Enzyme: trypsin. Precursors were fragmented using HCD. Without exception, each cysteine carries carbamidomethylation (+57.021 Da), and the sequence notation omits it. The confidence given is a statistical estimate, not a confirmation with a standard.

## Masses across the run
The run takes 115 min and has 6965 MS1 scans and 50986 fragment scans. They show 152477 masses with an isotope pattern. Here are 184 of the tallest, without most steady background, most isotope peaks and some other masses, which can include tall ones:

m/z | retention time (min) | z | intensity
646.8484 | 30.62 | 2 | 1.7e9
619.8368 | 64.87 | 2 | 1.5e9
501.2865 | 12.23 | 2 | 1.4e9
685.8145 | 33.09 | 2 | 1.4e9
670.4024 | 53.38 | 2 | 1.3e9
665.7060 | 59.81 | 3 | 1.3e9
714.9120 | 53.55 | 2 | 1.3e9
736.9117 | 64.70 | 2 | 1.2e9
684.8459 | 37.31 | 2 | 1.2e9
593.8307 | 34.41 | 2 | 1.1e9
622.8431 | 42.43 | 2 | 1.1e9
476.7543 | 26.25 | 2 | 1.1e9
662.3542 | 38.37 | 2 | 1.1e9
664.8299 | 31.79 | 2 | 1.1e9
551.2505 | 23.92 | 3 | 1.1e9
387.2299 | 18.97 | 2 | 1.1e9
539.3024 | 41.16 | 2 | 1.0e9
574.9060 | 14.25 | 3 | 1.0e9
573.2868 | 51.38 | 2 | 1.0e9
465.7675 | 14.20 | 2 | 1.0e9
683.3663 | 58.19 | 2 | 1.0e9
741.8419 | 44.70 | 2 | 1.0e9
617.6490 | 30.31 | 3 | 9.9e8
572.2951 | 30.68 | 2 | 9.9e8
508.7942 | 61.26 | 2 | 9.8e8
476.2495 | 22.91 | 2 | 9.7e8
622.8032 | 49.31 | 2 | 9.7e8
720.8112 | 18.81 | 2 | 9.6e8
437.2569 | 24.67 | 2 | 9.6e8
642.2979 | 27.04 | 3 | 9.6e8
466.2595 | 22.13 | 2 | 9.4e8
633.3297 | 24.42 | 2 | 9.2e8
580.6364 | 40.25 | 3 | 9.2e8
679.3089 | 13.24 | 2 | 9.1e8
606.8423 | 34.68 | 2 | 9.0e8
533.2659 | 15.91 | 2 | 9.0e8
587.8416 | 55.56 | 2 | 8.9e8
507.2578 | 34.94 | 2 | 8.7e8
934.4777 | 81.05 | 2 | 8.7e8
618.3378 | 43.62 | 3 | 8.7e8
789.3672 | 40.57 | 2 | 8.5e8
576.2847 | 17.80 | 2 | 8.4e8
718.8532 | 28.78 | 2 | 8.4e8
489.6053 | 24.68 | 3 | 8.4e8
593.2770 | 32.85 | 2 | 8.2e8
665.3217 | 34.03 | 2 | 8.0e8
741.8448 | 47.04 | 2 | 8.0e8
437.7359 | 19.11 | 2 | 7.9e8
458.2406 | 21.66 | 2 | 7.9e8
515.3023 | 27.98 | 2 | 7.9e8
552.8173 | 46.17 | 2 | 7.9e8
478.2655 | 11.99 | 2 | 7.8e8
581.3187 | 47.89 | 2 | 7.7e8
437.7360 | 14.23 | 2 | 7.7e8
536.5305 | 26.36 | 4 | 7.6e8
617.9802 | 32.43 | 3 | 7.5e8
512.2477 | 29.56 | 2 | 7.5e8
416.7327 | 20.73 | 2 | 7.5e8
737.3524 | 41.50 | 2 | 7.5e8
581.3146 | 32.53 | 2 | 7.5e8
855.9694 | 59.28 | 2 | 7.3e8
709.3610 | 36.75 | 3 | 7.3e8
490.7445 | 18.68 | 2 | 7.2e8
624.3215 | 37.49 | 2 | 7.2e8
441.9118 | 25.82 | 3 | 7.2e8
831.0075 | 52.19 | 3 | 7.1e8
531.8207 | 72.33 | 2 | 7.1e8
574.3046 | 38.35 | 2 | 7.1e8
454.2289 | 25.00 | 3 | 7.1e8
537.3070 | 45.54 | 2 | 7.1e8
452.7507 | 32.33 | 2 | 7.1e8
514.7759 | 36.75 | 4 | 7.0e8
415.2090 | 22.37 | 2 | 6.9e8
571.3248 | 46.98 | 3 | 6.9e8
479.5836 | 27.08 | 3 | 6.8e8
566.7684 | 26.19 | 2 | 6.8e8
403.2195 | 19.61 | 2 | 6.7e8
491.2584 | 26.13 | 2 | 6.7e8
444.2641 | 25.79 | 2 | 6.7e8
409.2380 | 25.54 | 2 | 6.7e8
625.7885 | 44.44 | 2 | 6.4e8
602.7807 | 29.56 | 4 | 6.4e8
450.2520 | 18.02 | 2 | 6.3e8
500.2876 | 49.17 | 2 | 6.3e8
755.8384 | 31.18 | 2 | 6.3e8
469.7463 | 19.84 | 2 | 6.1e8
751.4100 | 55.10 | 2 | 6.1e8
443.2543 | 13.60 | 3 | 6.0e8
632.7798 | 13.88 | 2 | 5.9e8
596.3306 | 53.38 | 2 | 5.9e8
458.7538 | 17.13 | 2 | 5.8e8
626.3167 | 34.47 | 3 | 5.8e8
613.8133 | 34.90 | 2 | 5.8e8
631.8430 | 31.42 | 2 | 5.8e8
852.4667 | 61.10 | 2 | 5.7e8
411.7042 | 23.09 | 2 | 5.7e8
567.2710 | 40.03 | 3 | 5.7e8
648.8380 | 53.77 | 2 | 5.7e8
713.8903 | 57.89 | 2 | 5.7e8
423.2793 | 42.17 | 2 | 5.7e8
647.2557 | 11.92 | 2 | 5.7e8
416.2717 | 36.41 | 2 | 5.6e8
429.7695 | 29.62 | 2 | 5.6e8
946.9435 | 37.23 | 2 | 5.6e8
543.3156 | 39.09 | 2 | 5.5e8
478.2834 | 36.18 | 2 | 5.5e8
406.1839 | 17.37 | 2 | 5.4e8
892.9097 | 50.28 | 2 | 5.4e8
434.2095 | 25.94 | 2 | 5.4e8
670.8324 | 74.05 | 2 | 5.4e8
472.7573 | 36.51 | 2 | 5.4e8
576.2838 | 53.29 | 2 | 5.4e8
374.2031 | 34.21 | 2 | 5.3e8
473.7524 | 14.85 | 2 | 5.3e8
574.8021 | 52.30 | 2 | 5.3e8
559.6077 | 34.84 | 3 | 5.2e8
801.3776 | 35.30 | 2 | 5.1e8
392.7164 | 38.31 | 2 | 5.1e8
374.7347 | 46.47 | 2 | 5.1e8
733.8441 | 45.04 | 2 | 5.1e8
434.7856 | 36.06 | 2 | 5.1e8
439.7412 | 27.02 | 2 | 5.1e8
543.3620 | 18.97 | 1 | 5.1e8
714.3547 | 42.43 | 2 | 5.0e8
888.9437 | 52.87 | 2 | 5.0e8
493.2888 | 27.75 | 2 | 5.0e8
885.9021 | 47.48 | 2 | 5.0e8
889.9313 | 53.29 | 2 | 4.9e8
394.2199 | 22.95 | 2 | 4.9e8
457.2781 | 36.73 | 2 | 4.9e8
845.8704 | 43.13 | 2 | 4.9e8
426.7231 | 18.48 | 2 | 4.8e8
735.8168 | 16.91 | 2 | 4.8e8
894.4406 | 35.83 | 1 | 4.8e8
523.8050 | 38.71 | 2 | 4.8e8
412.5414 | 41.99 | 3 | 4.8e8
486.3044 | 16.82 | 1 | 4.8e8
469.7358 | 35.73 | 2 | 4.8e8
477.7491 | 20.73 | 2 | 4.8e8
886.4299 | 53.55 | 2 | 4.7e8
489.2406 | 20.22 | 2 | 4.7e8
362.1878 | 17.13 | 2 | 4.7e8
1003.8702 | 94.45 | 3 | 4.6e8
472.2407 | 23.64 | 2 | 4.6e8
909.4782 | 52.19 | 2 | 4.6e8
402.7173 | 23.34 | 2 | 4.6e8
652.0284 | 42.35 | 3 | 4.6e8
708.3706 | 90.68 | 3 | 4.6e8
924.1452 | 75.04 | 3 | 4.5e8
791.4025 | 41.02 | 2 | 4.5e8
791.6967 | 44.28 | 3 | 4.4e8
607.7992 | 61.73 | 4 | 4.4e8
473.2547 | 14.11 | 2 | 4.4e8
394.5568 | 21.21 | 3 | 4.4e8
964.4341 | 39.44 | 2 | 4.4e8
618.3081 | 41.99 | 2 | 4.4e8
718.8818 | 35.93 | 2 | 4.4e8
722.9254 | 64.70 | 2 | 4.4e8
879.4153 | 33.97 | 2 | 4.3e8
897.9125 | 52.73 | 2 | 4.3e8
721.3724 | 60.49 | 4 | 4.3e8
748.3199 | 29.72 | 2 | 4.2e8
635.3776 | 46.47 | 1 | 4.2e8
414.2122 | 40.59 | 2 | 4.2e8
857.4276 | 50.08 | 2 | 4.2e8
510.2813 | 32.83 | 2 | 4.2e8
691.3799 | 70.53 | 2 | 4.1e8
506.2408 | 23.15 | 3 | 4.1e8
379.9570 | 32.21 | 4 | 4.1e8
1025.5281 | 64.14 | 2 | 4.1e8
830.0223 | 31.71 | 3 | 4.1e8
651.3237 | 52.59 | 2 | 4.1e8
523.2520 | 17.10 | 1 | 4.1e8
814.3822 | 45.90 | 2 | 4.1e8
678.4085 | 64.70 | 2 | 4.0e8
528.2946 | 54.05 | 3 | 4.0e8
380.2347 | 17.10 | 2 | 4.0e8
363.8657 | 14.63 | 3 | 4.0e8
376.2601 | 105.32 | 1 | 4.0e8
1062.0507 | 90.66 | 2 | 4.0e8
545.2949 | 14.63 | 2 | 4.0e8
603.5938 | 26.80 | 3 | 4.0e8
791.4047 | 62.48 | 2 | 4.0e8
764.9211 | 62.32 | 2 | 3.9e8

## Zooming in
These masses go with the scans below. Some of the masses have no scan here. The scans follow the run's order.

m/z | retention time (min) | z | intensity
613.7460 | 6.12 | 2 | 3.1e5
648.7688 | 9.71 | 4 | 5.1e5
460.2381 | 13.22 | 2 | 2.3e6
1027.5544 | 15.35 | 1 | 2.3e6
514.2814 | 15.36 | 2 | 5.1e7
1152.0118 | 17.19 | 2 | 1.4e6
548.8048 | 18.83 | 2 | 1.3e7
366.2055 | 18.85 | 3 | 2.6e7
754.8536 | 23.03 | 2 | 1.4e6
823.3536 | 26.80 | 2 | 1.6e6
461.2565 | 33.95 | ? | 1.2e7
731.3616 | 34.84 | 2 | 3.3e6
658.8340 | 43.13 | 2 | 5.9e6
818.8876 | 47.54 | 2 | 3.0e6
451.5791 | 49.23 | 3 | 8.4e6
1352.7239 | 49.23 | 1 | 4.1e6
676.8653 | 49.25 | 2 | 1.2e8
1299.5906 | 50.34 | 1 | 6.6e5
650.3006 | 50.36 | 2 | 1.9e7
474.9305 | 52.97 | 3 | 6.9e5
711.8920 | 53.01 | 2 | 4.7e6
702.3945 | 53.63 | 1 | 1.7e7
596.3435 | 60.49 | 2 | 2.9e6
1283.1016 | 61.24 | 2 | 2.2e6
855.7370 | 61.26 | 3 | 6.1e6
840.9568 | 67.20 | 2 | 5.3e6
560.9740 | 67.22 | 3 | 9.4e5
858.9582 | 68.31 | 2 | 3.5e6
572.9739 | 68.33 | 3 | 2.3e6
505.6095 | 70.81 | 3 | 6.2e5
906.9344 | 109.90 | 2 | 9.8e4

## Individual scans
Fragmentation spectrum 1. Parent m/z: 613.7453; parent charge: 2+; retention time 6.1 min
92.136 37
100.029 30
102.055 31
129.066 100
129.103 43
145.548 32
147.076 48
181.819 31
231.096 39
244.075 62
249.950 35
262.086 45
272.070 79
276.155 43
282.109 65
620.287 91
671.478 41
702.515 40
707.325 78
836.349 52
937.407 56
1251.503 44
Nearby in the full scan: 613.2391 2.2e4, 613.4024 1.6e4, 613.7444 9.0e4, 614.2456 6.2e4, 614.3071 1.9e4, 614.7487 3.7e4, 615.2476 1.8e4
Call: ECTESGSAEEK (almost certain)
Annotated peaks: 102.06 = a1+, 129.10 = y1-H2O+, 231.10 = int(TE), 262.09 = a2+, 272.07 = b2-H2O+, 276.16 = y2+, 620.29 = y6+, 707.33 = y7+, 836.35 = y8+, 937.41 = y9+

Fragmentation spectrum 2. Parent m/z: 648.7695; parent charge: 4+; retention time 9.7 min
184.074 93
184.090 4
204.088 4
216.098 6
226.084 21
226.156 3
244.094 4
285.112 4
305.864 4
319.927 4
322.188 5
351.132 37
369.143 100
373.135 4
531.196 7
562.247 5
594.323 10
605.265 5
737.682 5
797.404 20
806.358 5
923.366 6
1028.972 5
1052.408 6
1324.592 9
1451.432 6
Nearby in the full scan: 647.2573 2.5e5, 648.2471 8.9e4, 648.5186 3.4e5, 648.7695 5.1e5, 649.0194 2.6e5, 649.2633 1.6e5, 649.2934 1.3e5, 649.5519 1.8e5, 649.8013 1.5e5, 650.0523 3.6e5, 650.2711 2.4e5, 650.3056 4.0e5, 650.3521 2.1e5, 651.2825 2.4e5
Call: unassigned

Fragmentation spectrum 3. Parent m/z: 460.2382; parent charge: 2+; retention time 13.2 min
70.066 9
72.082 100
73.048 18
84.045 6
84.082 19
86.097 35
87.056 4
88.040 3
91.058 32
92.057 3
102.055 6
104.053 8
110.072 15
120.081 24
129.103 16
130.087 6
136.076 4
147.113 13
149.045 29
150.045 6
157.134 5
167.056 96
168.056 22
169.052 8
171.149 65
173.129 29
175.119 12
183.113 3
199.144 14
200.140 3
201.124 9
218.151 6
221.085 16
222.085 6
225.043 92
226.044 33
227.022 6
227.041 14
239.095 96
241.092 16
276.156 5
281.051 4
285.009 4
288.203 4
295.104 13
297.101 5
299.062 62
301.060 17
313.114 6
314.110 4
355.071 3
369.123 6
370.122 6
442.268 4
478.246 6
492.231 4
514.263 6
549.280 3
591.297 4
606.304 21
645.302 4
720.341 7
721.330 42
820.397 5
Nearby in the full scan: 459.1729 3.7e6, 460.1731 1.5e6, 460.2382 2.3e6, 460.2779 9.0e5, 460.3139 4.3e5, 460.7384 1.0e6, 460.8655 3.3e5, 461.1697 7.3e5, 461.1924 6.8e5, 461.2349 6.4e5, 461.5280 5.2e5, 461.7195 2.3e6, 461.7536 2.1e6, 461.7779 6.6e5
Call: VVDGATMAR (almost certain)
Annotated peaks: 72.08 = imm(V), 88.04 = imm(D), 104.05 = imm(M), 171.15 = a2+, 175.12 = y1+, 199.14 = b2+, 478.25 = y4+, 549.28 = y5+, 606.30 = y6+, 721.33 = y7+, 820.40 = y8+

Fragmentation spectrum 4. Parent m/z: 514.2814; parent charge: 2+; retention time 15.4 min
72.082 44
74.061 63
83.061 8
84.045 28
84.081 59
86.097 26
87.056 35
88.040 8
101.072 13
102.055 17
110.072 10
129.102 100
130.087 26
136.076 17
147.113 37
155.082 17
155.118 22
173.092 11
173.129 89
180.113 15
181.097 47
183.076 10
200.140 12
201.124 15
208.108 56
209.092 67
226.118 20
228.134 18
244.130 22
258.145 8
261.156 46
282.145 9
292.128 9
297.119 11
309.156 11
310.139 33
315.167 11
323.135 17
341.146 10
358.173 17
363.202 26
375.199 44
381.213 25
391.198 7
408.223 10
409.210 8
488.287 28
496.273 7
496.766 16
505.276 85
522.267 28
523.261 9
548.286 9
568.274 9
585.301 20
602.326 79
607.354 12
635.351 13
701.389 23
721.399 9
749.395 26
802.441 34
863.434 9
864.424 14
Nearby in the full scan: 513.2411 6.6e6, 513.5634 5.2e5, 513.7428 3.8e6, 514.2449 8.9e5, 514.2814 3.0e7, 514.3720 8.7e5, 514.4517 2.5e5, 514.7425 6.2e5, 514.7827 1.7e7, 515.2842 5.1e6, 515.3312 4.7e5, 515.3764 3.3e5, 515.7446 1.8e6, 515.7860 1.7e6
Call: QPTVNLNNK (almost certain)
Annotated peaks: 72.08 = imm(V), 74.06 = imm(T), 84.05 = imm(Q-NH3), 84.08 = imm(K-NH3), 86.10 = imm(L/I), 87.06 = imm(N), 101.07 = a1+, 129.10 = y1-H2O+, 130.09 = y1-NH3+, 147.11 = y1+, 173.13 = int(TV-CO), 200.14 = int(NL-CO), 201.12 = int(TV), 208.11 = b2-H2O+, 209.09 = b2-NH3+, 226.12 = b2+, 228.13 = int(NL), 244.13 = y2-NH3+, 261.16 = y2+, 309.16 = b3-H2O+, 310.14 = b3-NH3+, 315.17 = int(TVN), 358.17 = y3-NH3+, 375.20 = y3+, 408.22 = b4-H2O+, 409.21 = b4-NH3+, 488.29 = y4+, 505.28 = p-H2O++, 522.27 = b5-H2O+, 585.30 = y5-NH3+, 602.33 = y5+, 635.35 = b6-H2O+, 701.39 = y6+, 749.40 = b7-H2O+, 802.44 = y7+, 863.43 = b8-H2O+, 864.42 = b8-NH3+

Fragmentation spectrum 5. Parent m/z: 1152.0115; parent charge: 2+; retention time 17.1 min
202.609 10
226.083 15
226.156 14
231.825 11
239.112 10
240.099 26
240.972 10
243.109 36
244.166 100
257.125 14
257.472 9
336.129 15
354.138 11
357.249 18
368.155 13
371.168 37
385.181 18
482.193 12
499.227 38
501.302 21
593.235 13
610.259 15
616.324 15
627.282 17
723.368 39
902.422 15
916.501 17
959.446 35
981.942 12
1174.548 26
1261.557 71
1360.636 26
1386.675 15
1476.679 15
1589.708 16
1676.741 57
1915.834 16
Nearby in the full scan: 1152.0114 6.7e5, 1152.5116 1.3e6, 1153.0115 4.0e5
Call: NQQQQSNDVSSQGGNDDGSIPK (almost certain)
Annotated peaks: 226.08 = b2-NH3+, 226.16 = y2-H2O+, 243.11 = b2+, 244.17 = y2+, 257.13 = int(QQ), 354.14 = b3-NH3+, 357.25 = y3+, 371.17 = b3+, 385.18 = int(QQQ), 499.23 = b4+, 501.30 = y5+, 610.26 = b5-NH3+, 616.32 = y6+, 627.28 = b5+, 902.42 = y9+, 959.45 = y10+, 1174.55 = y12+, 1261.56 = y13+, 1360.64 = y14+, 1589.71 = y16+, 1676.74 = y17+, 1915.83 = y19-NH3+

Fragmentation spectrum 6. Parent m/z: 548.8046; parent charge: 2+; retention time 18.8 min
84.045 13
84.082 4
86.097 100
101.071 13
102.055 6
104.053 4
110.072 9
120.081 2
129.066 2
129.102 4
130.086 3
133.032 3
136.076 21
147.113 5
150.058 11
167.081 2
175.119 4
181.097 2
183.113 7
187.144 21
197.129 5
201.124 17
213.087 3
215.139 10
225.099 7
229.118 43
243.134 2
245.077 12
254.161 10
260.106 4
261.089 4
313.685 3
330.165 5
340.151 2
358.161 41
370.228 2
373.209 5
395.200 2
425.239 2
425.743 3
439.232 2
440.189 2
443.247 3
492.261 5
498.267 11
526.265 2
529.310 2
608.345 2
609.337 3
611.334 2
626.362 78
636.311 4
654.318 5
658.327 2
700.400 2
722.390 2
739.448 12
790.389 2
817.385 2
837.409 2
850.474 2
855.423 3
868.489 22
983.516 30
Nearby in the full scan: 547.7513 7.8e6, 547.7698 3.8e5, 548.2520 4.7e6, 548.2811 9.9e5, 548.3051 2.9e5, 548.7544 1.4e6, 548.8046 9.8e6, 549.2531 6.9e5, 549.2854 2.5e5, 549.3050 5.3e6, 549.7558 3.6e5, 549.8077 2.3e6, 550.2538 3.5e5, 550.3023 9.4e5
Call: IDEIPRPEK (almost certain)
Annotated peaks: 84.05 = imm(E-H2O), 84.08 = imm(K-NH3), 86.10 = imm(L/I), 102.06 = imm(E), 129.10 = y1-H2O+, 130.09 = y1-NH3+, 147.11 = y1+, 201.12 = a2+, 215.14 = int(EI-CO), 229.12 = b2+, 243.13 = int(EI), 245.08 = int(DE), 254.16 = int(PR), 313.69 = y5++, 330.17 = a3+, 340.15 = b3-H2O+, 358.16 = b3+, 370.23 = y6++, 373.21 = y3+, 425.74 = y7-H2O++, 492.26 = y8++, 529.31 = y4+, 609.34 = y5-NH3+, 626.36 = y5+, 739.45 = y6+, 850.47 = y7-H2O+, 868.49 = y7+, 983.52 = y8+

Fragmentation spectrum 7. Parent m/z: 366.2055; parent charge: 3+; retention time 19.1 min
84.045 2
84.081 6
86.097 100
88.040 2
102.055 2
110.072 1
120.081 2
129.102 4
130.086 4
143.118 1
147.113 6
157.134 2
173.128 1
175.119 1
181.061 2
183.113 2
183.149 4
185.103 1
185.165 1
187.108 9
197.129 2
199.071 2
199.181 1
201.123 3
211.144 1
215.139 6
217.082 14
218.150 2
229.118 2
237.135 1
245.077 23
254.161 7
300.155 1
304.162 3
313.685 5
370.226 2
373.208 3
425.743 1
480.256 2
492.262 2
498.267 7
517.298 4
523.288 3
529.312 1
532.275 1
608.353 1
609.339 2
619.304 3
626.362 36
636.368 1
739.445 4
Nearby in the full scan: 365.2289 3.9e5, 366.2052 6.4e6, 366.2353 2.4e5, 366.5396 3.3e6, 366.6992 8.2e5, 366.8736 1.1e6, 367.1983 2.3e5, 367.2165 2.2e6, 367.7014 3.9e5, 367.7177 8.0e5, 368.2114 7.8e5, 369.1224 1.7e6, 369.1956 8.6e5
The same neutral mass as scan 6, in a different charge state and at about the same time. Recurring here: scan 6's y1+, y3+, y4+, y5+, y5++, y6+, y6++ and y8++.
Call: IDEIPRPEK (almost certain)
Annotated peaks: 84.05 = imm(E-H2O), 84.08 = imm(K-NH3), 86.10 = imm(L/I), 88.04 = imm(D), 102.06 = imm(E), 129.10 = y1-H2O+, 130.09 = y1-NH3+, 147.11 = y1+, 183.15 = int(IP-CO), 187.11 = y3++, 201.12 = a2+, 211.14 = int(IP), 217.08 = int(DE-CO), 229.12 = b2+, 245.08 = int(DE), 254.16 = int(PR), 313.69 = y5++, 370.23 = y6++, 373.21 = y3+, 425.74 = y7-H2O++, 480.26 = int(PRPE), 492.26 = y8++, 529.31 = y4+, 608.35 = y5-H2O+, 609.34 = y5-NH3+, 626.36 = y5+, 739.45 = y6+

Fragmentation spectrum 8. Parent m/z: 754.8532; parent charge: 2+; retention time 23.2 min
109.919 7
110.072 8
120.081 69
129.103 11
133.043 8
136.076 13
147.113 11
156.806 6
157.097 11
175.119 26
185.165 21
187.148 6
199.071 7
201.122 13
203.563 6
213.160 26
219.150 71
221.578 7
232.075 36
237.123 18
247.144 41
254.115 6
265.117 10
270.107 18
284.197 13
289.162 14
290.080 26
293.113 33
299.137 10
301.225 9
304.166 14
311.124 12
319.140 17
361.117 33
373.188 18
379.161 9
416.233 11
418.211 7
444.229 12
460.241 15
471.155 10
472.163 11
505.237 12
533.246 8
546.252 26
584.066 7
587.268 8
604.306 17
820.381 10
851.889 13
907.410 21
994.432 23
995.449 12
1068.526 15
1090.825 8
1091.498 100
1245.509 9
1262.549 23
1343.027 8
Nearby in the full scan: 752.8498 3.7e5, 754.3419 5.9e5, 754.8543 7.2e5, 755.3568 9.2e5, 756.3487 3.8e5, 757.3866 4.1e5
Call: VFGNPSSSEVSENR (almost certain)
Annotated peaks: 120.08 = imm(F), 175.12 = y1+, 219.15 = a2+, 247.14 = b2+, 289.16 = y2+, 299.14 = int(NPS), 304.17 = b3+, 319.14 = int(FGN), 418.21 = b4+, 505.24 = y4+, 546.25 = y10++, 587.27 = int(PSSSEV), 604.31 = y5+, 820.38 = y7+, 907.41 = y8+, 1091.50 = b11+, 1262.55 = y12+

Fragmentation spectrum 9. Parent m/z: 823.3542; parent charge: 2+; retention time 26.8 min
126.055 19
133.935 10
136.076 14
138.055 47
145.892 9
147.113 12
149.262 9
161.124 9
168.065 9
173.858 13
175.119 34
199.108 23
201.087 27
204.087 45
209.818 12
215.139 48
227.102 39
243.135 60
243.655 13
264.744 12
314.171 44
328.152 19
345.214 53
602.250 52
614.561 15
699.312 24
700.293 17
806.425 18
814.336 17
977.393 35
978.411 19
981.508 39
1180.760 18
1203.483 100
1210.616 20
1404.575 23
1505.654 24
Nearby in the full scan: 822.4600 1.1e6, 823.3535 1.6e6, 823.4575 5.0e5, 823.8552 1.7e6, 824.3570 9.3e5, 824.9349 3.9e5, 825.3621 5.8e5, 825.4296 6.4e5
Call: LEAEPEYDEEEHR (almost certain)
Annotated peaks: 136.08 = imm(Y), 175.12 = y1+, 199.11 = int(EP-CO), 201.09 = int(EA), 215.14 = a2+, 227.10 = int(EP), 243.14 = b2+, 314.17 = b3+, 602.25 = y9++, 699.31 = y5+, 814.34 = y6+, 977.39 = y7+, 1203.48 = y9+

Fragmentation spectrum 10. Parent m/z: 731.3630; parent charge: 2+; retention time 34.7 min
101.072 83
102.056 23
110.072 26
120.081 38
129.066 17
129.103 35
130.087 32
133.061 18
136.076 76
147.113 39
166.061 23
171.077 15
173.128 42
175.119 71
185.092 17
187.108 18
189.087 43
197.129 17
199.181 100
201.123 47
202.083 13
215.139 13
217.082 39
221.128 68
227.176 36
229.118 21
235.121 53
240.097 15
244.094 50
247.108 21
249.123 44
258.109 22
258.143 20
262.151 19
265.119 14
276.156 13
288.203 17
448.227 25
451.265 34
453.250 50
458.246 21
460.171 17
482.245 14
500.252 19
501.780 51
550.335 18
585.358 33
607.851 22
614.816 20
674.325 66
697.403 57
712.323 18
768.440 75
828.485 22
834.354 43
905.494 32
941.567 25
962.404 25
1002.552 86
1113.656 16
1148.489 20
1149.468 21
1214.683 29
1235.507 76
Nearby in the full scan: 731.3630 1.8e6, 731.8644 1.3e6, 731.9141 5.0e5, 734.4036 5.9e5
Call: SEQDPHAFVYIR (almost certain)
Annotated peaks: 101.07 = imm(Q), 102.06 = imm(E), 110.07 = imm(H), 120.08 = imm(F), 136.08 = imm(Y), 175.12 = y1+, 189.09 = a2+, 217.08 = b2+, 288.20 = y2+, 451.27 = y3+, 453.25 = y7++, 460.17 = b4+, 501.78 = y8++, 550.34 = y4+, 697.40 = y5+, 768.44 = y6+, 905.49 = y7+, 1002.55 = y8+

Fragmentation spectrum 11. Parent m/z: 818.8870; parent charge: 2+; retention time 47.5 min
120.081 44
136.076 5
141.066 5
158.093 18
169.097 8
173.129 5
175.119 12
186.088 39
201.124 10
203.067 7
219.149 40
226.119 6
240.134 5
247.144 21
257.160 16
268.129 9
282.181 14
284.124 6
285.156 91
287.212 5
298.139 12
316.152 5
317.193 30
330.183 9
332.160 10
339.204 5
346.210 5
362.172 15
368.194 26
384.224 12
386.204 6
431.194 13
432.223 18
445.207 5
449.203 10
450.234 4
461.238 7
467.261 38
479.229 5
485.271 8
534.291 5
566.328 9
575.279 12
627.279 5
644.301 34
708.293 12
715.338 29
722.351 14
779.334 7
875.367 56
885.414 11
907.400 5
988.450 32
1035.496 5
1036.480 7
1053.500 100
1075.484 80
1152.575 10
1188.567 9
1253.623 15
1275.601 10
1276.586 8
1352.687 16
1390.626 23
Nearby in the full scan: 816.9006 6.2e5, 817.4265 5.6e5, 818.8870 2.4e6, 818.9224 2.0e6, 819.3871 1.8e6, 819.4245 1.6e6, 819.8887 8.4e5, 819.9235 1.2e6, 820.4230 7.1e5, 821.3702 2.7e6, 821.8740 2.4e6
Call: FVDSLSLCAPDDAAR (almost certain)
Annotated peaks: 120.08 = imm(F), 158.09 = y1-NH3+, 169.10 = int(AP), 173.13 = int(SL-CO), 175.12 = y1+, 201.12 = int(SL), 203.07 = int(DS), 219.15 = a2+, 247.14 = b2+, 284.12 = int(APD), 298.14 = int(DSL-H2O), 316.15 = int(DSL), 317.19 = y3+, 362.17 = b3+, 431.19 = b4-H2O+, 432.22 = y4+, 449.20 = b4+, 627.28 = y6-NH3+, 644.30 = y6+, 715.34 = y7+, 875.37 = y8+, 988.45 = y9+, 1075.48 = y10+, 1188.57 = y11+, 1275.60 = y12+, 1390.63 = y13+
Probably mixed in: NAVVTVPAYFNDAQK [z=2] - 186.09 = b2+, 285.16 = b3+, 346.21 = y3+, 384.22 = b4+, 461.24 = y4+, 485.27 = b5+, 575.28 = y5+, 722.35 = y6+, 885.41 = y7+, 1053.50 = y9+, 1152.58 = y10+, 1253.62 = y11+, 1352.69 = y12+

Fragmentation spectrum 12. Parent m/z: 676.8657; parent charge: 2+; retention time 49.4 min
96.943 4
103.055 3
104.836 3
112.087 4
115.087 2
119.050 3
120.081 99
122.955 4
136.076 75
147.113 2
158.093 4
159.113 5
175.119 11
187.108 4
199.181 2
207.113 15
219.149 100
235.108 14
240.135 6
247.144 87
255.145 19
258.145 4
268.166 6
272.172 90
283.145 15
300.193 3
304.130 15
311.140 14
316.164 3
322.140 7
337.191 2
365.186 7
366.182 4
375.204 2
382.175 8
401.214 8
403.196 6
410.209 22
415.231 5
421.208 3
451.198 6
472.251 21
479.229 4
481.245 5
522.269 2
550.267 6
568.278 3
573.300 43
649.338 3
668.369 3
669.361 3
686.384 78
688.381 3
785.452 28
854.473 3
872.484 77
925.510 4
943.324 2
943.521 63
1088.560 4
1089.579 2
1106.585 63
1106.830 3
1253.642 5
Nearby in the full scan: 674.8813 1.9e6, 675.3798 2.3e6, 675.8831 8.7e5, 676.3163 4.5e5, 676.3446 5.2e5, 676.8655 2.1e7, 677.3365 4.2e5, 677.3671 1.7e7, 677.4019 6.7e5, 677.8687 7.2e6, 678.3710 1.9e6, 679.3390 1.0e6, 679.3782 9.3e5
Call: VFYASVLTAEPR (almost certain)
Annotated peaks: 112.09 = imm(R-NH3), 120.08 = imm(F), 136.08 = imm(Y), 158.09 = y1-NH3+, 159.11 = int(SV-CO), 175.12 = y1+, 187.11 = int(SV), 207.11 = int(YA-CO), 219.15 = a2+, 235.11 = int(YA), 240.14 = int(ASV-H2O), 247.14 = b2+, 255.15 = y2-NH3+, 258.15 = int(ASV), 272.17 = y2+, 283.15 = int(FY-CO), 300.19 = int(SVL), 304.13 = int(YAS-H2O), 311.14 = int(FY), 322.14 = int(YAS), 382.18 = int(FYA), 401.21 = y3+, 410.21 = b3+, 421.21 = int(YASV), 472.25 = y4+, 481.25 = b4+, 550.27 = b5-H2O+, 568.28 = b5+, 573.30 = y5+, 649.34 = b6-H2O+, 668.37 = y6-H2O+, 669.36 = y6-NH3+, 686.38 = y6+, 785.45 = y7+, 854.47 = y8-H2O+, 872.48 = y8+, 925.51 = y9-H2O+, 943.52 = y9+, 1106.59 = y10+, 1253.64 = y11+

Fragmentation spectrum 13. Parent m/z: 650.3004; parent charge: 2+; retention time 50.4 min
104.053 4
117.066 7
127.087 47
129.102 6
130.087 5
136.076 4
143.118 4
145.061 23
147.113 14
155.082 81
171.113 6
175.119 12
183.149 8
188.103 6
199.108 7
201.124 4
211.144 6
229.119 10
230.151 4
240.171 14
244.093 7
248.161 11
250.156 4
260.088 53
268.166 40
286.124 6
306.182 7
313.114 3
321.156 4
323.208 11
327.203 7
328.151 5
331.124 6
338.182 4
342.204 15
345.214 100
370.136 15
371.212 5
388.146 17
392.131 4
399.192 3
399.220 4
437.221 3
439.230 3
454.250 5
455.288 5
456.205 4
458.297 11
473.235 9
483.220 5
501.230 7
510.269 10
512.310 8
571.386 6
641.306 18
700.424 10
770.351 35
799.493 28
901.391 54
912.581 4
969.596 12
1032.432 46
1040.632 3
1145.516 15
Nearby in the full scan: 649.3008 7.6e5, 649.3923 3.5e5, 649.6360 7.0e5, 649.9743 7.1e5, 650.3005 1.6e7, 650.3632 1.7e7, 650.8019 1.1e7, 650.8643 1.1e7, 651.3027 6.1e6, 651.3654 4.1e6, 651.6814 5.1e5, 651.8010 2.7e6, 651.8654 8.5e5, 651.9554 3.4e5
Call: GPLMMEMATYR (almost certain)
Annotated peaks: 104.05 = imm(M), 127.09 = a2+, 136.08 = imm(Y), 155.08 = b2+, 175.12 = y1+, 183.15 = int(PL-CO), 211.14 = int(PL), 240.17 = a3+, 250.16 = b3-H2O+, 268.17 = b3+, 321.16 = y5++, 338.18 = y2+, 392.13 = int(MME), 439.23 = y3+, 510.27 = y4+, 641.31 = y5+, 770.35 = y6+, 901.39 = y7+, 1032.43 = y8+, 1145.52 = y9+

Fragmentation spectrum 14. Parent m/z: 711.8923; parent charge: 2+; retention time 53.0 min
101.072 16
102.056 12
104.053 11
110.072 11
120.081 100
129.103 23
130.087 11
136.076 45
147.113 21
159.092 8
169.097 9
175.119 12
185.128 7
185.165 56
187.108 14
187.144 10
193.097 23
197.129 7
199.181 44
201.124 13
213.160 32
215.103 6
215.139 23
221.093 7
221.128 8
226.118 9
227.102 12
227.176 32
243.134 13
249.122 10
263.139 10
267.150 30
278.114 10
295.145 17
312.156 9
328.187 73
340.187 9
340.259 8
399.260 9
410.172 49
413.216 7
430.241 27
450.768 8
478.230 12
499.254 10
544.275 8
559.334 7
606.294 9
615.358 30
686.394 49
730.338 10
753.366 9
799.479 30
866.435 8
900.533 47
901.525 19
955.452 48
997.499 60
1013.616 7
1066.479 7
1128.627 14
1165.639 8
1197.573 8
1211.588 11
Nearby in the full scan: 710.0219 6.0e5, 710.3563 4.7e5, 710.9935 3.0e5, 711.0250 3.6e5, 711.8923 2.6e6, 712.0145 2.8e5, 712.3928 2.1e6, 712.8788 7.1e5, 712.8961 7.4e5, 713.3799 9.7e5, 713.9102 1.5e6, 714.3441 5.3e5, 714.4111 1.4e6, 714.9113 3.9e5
Call: FFDITIAGKPTGR (almost certain)
Annotated peaks: 120.08 = imm(F), 175.12 = y1+, 267.15 = a2+, 295.15 = b2+, 399.26 = int(ITIA), 410.17 = b3+, 413.22 = y4-NH3+, 430.24 = y4+, 450.77 = y9++, 606.29 = b5-H2O+, 615.36 = y6+, 686.39 = y7+, 799.48 = y8+, 900.53 = y9+, 1013.62 = y10+, 1128.63 = y11+

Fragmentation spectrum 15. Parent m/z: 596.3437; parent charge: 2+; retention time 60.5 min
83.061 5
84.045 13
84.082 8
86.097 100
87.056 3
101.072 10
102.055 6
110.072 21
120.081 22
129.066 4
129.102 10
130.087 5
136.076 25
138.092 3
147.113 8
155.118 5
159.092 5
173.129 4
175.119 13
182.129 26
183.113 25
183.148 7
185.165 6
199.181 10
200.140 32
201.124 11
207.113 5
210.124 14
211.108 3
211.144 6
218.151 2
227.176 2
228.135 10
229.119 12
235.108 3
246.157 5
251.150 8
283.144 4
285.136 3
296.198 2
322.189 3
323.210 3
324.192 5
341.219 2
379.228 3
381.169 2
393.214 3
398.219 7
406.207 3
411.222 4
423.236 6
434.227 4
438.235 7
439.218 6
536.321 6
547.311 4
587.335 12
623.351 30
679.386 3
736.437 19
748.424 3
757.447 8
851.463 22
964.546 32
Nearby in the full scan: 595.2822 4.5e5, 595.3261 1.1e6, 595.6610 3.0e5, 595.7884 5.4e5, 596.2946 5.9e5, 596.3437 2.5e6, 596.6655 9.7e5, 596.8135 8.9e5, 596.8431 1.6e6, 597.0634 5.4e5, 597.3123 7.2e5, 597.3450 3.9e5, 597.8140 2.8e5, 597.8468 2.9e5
Call: QVLDISITFR (almost certain)
Annotated peaks: 84.05 = imm(Q-NH3), 86.10 = imm(L/I), 101.07 = a1+, 120.08 = imm(F), 173.13 = int(IS-CO), 175.12 = y1+, 183.11 = int(IS-H2O), 200.14 = a2+, 201.12 = int(IS), 210.12 = b2-H2O+, 211.11 = b2-NH3+, 228.14 = b2+, 229.12 = int(LD), 322.19 = y2+, 323.21 = b3-H2O+, 324.19 = b3-NH3+, 341.22 = b3+, 406.21 = y3-NH3+, 423.24 = y3+, 438.24 = b4-H2O+, 439.22 = b4-NH3+, 536.32 = y4+, 587.34 = p-H2O++, 623.35 = y5+, 736.44 = y6+, 851.46 = y7+, 964.55 = y8+
Probably mixed in: IHFPLASYTPLISAEK [z=3] - 147.11 = y1+, 251.15 = b2+, 398.22 = b3+, 434.23 = y4+, 547.31 = y5+, 757.45 = y7+

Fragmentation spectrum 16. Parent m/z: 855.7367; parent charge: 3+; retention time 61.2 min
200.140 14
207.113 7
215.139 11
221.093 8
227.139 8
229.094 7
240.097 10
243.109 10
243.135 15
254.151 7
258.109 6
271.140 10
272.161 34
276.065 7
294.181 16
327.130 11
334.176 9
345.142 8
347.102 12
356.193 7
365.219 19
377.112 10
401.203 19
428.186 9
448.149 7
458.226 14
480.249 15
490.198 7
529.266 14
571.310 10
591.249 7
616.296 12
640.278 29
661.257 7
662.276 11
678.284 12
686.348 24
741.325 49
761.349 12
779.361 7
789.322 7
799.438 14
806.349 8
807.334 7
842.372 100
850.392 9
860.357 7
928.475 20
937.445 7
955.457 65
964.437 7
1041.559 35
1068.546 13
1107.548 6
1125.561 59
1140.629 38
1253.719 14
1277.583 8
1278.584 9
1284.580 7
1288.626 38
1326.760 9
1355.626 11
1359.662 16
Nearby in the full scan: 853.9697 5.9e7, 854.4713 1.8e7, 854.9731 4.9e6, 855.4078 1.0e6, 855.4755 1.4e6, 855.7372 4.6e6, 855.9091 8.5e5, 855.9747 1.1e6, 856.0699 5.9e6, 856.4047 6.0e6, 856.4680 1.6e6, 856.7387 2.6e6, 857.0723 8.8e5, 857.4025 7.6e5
Call: SAIEQSYANNQAYGLLTTCDAFK (almost certain)
Annotated peaks: 215.14 = int(LT), 221.09 = int(YG), 229.09 = int(NN), 240.10 = int(EQ-H2O), 243.11 = int(NQ), 243.14 = int(IE), 254.15 = b3-H2O+, 258.11 = int(EQ), 272.16 = b3+, 276.07 = int(CD), 294.18 = y2+, 327.13 = int(EQS-H2O), 334.18 = int(YGL), 345.14 = int(EQS), 347.10 = int(CDA), 365.22 = y3+, 377.11 = int(TCD), 401.20 = b4+, 448.15 = int(TCDA), 480.25 = y4+, 529.27 = b5+, 616.30 = b6+, 640.28 = y5+, 741.33 = y6+, 761.35 = b7-H2O+, 779.36 = b7+, 842.37 = y7+, 850.39 = b8+, 937.45 = y8-H2O+, 955.46 = y8+, 964.44 = b9+, 1068.55 = y9+, 1107.55 = y10-H2O+, 1125.56 = y10+, 1277.58 = b12+, 1278.58 = b12+ 13C, 1288.63 = y11+, 1359.66 = y12+
Probably mixed in: LGESAIVIELPEGEVR [z=2] - 458.23 = b5+, 571.31 = b6+, 686.35 = y6+, 799.44 = y7+, 928.48 = y8+, 1041.56 = y9+, 1140.63 = y10+, 1253.72 = y11+

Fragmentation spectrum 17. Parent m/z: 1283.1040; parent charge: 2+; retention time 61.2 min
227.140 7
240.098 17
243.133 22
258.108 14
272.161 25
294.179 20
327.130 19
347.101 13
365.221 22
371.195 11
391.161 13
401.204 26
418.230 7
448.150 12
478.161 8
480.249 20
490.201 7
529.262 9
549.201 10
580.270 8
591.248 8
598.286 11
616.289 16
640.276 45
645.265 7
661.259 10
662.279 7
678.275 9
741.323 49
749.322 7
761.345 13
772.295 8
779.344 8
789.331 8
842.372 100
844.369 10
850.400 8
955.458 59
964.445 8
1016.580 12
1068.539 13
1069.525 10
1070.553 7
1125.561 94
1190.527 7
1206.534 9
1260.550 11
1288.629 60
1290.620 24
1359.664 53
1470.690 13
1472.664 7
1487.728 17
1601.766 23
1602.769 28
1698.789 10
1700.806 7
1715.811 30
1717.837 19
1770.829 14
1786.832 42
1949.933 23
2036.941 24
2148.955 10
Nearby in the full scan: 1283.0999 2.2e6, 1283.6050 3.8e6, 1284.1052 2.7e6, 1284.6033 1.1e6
Same neutral mass as scan 16, at another charge and at about the same time. The peaks in common include that scan's y5+, y6+, y7+, y8+, y9+, y10+, y11+ and y12+.
Call: SAIEQSYANNQAYGLLTTCDAFK (almost certain)
Annotated peaks: 240.10 = int(EQ-H2O), 243.13 = int(IE), 258.11 = int(EQ), 272.16 = b3+, 294.18 = y2+, 347.10 = int(CDA), 365.22 = y3+, 371.20 = int(IEQ), 401.20 = b4+, 448.15 = int(TCDA), 478.16 = int(TTCD), 480.25 = y4+, 529.26 = b5+, 598.29 = b6-H2O+, 616.29 = b6+, 640.28 = y5+, 741.32 = y6+, 761.35 = b7-H2O+, 842.37 = y7+, 850.40 = b8+, 955.46 = y8+, 964.45 = b9+, 1068.54 = y9+, 1125.56 = y10+, 1206.53 = b11+, 1260.55 = b12-NH3+, 1288.63 = y11+, 1359.66 = y12+, 1470.69 = y13-NH3+, 1487.73 = y13+, 1601.77 = y14+, 1602.77 = y14+ 13C, 1698.79 = y15-NH3+, 1715.81 = y15+, 1786.83 = y16+, 1949.93 = y17+, 2036.94 = y18+

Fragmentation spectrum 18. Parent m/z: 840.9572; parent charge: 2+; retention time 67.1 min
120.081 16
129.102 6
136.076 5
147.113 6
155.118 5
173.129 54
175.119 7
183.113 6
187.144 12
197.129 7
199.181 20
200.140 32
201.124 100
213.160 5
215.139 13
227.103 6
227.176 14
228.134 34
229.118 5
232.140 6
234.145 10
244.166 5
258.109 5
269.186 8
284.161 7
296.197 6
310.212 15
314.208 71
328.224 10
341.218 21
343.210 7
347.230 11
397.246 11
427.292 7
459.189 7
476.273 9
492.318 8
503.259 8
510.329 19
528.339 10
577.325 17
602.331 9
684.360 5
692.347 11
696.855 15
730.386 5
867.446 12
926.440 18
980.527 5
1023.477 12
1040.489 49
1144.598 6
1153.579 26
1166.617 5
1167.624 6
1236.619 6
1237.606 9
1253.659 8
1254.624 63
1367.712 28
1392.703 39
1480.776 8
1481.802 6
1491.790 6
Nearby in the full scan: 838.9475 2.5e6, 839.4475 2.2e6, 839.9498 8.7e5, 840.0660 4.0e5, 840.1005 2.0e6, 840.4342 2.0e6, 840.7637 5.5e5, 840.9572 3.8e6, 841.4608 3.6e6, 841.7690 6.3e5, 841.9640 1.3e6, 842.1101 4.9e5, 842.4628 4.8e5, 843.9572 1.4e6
Call: SIIITINSFDTELSK (almost certain)
Annotated peaks: 120.08 = imm(F), 129.10 = y1-H2O+, 147.11 = y1+, 173.13 = a2+, 183.11 = b2-H2O+, 187.14 = int(IT-CO), 197.13 = int(IT-H2O), 199.18 = int(II-CO), 201.12 = b2+, 215.14 = int(IT), 227.18 = int(II), 234.15 = y2+, 296.20 = b3-H2O+, 310.21 = int(IIT-H2O), 314.21 = b3+, 328.22 = int(IIT), 347.23 = y3+, 427.29 = b4+, 476.27 = y4+, 510.33 = b5-H2O+, 528.34 = b5+, 577.33 = y5+, 684.36 = y12++, 692.35 = y6+, 926.44 = y8+, 1023.48 = y9-NH3+, 1040.49 = y9+, 1153.58 = y10+, 1236.62 = y11-H2O+, 1237.61 = y11-NH3+, 1254.62 = y11+, 1367.71 = y12+, 1480.78 = y13+
Probably mixed in: NLIVESNQEVPEWLHQVAAEGR [z=3] - 175.12 = y1+, 228.13 = b2+, 232.14 = y2+, 341.22 = b3+, 503.26 = y5+, 602.33 = y6+, 730.39 = y7+, 867.45 = y8+, 980.53 = y9+, 1392.70 = y12+

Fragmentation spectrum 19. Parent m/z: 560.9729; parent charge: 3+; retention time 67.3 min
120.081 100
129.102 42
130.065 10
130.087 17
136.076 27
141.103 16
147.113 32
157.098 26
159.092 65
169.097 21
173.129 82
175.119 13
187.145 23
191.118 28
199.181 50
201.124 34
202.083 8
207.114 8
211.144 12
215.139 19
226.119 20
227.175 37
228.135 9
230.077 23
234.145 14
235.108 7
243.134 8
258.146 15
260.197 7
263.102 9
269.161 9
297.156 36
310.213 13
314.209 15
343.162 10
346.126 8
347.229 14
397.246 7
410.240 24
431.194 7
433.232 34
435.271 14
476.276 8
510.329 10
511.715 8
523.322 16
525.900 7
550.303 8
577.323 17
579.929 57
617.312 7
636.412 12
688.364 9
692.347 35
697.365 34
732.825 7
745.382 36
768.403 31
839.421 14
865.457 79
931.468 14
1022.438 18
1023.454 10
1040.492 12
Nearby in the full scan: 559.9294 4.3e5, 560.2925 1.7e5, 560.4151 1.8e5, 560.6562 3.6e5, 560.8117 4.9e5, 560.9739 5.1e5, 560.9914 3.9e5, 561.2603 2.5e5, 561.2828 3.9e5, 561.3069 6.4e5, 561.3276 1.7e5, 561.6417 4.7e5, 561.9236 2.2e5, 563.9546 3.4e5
Same neutral mass as scan 18, at another charge and at about the same time. Shared peaks include scan 18's b3+, y1+, y2+, y3+, y4+, y5+, y6+ and y9+.
Call: SIIITINSFDTELSK (almost certain)
Annotated peaks: 120.08 = imm(F), 129.10 = y1-H2O+, 130.09 = y1-NH3+, 147.11 = y1+, 173.13 = a2+, 201.12 = b2+, 234.15 = y2+, 314.21 = b3+, 346.13 = int(DTE), 347.23 = y3+, 476.28 = y4+, 510.33 = b5-H2O+, 577.32 = y5+, 692.35 = y6+, 839.42 = y7+, 1040.49 = y9+

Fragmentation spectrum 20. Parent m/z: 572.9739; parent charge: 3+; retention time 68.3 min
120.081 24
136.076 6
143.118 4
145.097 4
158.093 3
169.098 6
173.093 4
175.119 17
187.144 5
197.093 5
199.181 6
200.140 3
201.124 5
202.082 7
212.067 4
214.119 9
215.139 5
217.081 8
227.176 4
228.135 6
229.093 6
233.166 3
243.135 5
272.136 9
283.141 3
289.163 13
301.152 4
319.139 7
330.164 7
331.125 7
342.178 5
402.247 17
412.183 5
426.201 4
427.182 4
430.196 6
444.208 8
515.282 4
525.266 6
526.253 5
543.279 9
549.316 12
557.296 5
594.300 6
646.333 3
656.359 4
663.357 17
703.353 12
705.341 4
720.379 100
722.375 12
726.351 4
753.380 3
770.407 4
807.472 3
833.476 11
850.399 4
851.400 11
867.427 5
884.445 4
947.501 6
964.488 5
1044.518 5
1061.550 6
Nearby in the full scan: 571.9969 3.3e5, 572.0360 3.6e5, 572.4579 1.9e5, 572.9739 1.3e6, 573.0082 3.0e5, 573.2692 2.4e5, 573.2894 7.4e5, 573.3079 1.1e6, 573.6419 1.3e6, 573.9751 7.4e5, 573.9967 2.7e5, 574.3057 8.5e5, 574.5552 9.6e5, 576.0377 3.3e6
Call: VNSELLNNLGNFINR (almost certain)
Annotated peaks: 120.08 = imm(F), 158.09 = y1-NH3+, 175.12 = y1+, 197.09 = b2-NH3+, 199.18 = int(LL-CO), 200.14 = int(LN-CO), 202.08 = int(NS), 214.12 = b2+, 215.14 = int(EL-CO), 217.08 = int(SE), 227.18 = int(LL), 228.14 = int(LN), 229.09 = int(NN), 243.14 = int(EL), 272.14 = y2-NH3+, 283.14 = b3-H2O+, 289.16 = y2+, 301.15 = b3+, 319.14 = int(GNF), 330.16 = int(SEL), 331.13 = int(NSE), 342.18 = int(LNN), 402.25 = y3+, 412.18 = b4-H2O+, 430.20 = b4+, 444.21 = int(NSEL), 515.28 = a5+, 525.27 = b5-H2O+, 526.25 = b5-NH3+, 543.28 = b5+, 549.32 = y4+, 646.33 = y5-NH3+, 656.36 = b6+, 663.36 = y5+, 703.35 = y6-NH3+, 720.38 = y6+, 753.38 = b7-NH3+, 770.41 = b7+, 867.43 = b8-NH3+, 884.45 = b8+, 947.50 = y8+, 1044.52 = y9-NH3+, 1061.55 = y9+

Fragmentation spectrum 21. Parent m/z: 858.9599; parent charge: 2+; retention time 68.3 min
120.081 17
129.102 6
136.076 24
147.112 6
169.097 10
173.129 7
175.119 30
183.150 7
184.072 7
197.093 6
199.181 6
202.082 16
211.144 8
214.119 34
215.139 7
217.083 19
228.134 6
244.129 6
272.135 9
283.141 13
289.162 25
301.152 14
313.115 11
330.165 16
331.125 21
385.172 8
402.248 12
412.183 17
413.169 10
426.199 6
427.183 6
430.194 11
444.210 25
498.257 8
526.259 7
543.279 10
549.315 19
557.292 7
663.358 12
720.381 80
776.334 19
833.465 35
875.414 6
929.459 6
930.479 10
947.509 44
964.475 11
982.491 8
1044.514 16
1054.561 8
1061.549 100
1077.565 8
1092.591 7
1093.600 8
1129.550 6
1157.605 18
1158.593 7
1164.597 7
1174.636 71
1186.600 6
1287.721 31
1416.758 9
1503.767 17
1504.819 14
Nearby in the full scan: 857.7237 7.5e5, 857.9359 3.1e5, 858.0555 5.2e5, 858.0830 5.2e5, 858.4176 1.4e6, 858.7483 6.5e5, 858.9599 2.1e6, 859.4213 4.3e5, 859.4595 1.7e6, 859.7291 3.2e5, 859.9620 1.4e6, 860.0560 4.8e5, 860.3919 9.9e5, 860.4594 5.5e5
The same neutral mass as scan 20, at another charge and at about the same time. Recurring here: that scan's y1+, y2+, y3+, y4+, y5+, y6+, y8+ and y9+.
Call: VNSELLNNLGNFINR (almost certain)
Annotated peaks: 120.08 = imm(F), 175.12 = y1+, 184.07 = int(NS-H2O), 197.09 = b2-NH3+, 202.08 = int(NS), 214.12 = b2+, 217.08 = int(SE), 228.13 = int(LN), 272.14 = y2-NH3+, 283.14 = b3-H2O+, 289.16 = y2+, 301.15 = b3+, 313.12 = int(NSE-H2O), 330.17 = int(SEL), 331.13 = int(NSE), 402.25 = y3+, 412.18 = b4-H2O+, 413.17 = b4-NH3+, 430.19 = b4+, 444.21 = int(NSEL), 543.28 = b5+, 549.32 = y4+, 663.36 = y5+, 720.38 = y6+, 833.47 = y7+, 930.48 = y8-NH3+, 947.51 = y8+, 1054.56 = b10+, 1061.55 = y9+, 1157.61 = y10-NH3+, 1174.64 = y10+, 1287.72 = y11+, 1416.76 = y12+

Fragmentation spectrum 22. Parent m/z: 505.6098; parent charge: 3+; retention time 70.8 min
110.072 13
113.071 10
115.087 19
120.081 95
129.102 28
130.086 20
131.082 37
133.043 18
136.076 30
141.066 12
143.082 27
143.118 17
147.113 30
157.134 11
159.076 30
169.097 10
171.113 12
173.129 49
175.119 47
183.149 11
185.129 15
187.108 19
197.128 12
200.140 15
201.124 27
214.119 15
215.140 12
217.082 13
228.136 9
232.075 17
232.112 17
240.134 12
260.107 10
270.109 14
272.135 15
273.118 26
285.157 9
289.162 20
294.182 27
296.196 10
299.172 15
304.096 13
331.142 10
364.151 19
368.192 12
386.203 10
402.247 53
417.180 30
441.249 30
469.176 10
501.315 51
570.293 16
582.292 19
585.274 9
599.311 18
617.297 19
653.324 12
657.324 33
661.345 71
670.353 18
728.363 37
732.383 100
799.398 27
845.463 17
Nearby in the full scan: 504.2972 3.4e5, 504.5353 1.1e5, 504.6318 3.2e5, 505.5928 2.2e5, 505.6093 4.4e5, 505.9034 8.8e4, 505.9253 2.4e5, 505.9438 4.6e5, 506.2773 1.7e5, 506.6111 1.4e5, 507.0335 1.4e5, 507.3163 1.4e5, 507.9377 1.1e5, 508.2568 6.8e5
Call: SANLAAAAIACVLNR (almost certain)
Annotated peaks: 131.08 = a2+, 133.04 = imm(C(cam)), 141.07 = b2-H2O+, 159.08 = b2+, 175.12 = y1+, 214.12 = int(AAA), 272.14 = y2-NH3+, 273.12 = b3+, 285.16 = int(AAAA), 289.16 = y2+, 299.17 = int(ANL), 331.14 = int(ACV), 368.19 = b4-H2O+, 386.20 = b4+, 402.25 = y3+, 501.32 = y4+, 582.29 = b7-NH3+, 599.31 = b7+, 653.32 = b8-NH3+, 661.35 = y5+, 670.35 = b8+, 732.38 = y6+, 845.46 = y7+
Probably mixed in: ISIGMDVAASEFFK [z=3] - 147.11 = y1+, 201.12 = b2+, 294.18 = y2+, 441.25 = y3+, 570.29 = y4+, 617.30 = b6+, 657.32 = y5+, 728.36 = y6+, 799.40 = y7+

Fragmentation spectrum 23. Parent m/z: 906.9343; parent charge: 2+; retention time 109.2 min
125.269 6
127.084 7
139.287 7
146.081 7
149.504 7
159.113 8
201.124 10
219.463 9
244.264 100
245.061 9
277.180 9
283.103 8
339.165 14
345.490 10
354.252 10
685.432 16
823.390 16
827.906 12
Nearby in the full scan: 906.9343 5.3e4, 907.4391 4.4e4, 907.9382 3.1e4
Call: unassigned

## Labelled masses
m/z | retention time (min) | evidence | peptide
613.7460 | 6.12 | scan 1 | ECTESGSAEEK
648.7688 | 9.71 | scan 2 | not assigned
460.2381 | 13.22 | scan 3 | VVDGATMAR
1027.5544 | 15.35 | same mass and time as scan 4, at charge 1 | QPTVNLNNK
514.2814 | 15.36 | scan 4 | QPTVNLNNK
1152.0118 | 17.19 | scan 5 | NQQQQSNDVSSQGGNDDGSIPK
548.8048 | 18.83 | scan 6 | IDEIPRPEK
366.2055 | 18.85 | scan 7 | IDEIPRPEK
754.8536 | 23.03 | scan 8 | VFGNPSSSEVSENR
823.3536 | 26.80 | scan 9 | LEAEPEYDEEEHR
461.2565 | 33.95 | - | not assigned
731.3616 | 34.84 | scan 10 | SEQDPHAFVYIR
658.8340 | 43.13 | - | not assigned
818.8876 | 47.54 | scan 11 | FVDSLSLCAPDDAAR
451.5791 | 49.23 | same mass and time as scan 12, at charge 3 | VFYASVLTAEPR
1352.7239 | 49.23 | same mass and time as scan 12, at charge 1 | VFYASVLTAEPR
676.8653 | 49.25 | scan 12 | VFYASVLTAEPR
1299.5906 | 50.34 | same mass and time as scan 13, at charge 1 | GPLMMEMATYR
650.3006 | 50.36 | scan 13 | GPLMMEMATYR
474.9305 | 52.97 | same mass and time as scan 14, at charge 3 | FFDITIAGKPTGR
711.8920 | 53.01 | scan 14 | FFDITIAGKPTGR
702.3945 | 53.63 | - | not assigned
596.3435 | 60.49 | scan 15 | QVLDISITFR
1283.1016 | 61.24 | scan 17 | SAIEQSYANNQAYGLLTTCDAFK
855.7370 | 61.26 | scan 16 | SAIEQSYANNQAYGLLTTCDAFK
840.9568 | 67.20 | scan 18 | SIIITINSFDTELSK
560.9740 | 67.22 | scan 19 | SIIITINSFDTELSK
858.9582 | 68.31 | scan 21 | VNSELLNNLGNFINR
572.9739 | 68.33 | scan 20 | VNSELLNNLGNFINR
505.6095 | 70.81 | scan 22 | SANLAAAAIACVLNR
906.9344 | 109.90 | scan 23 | not assigned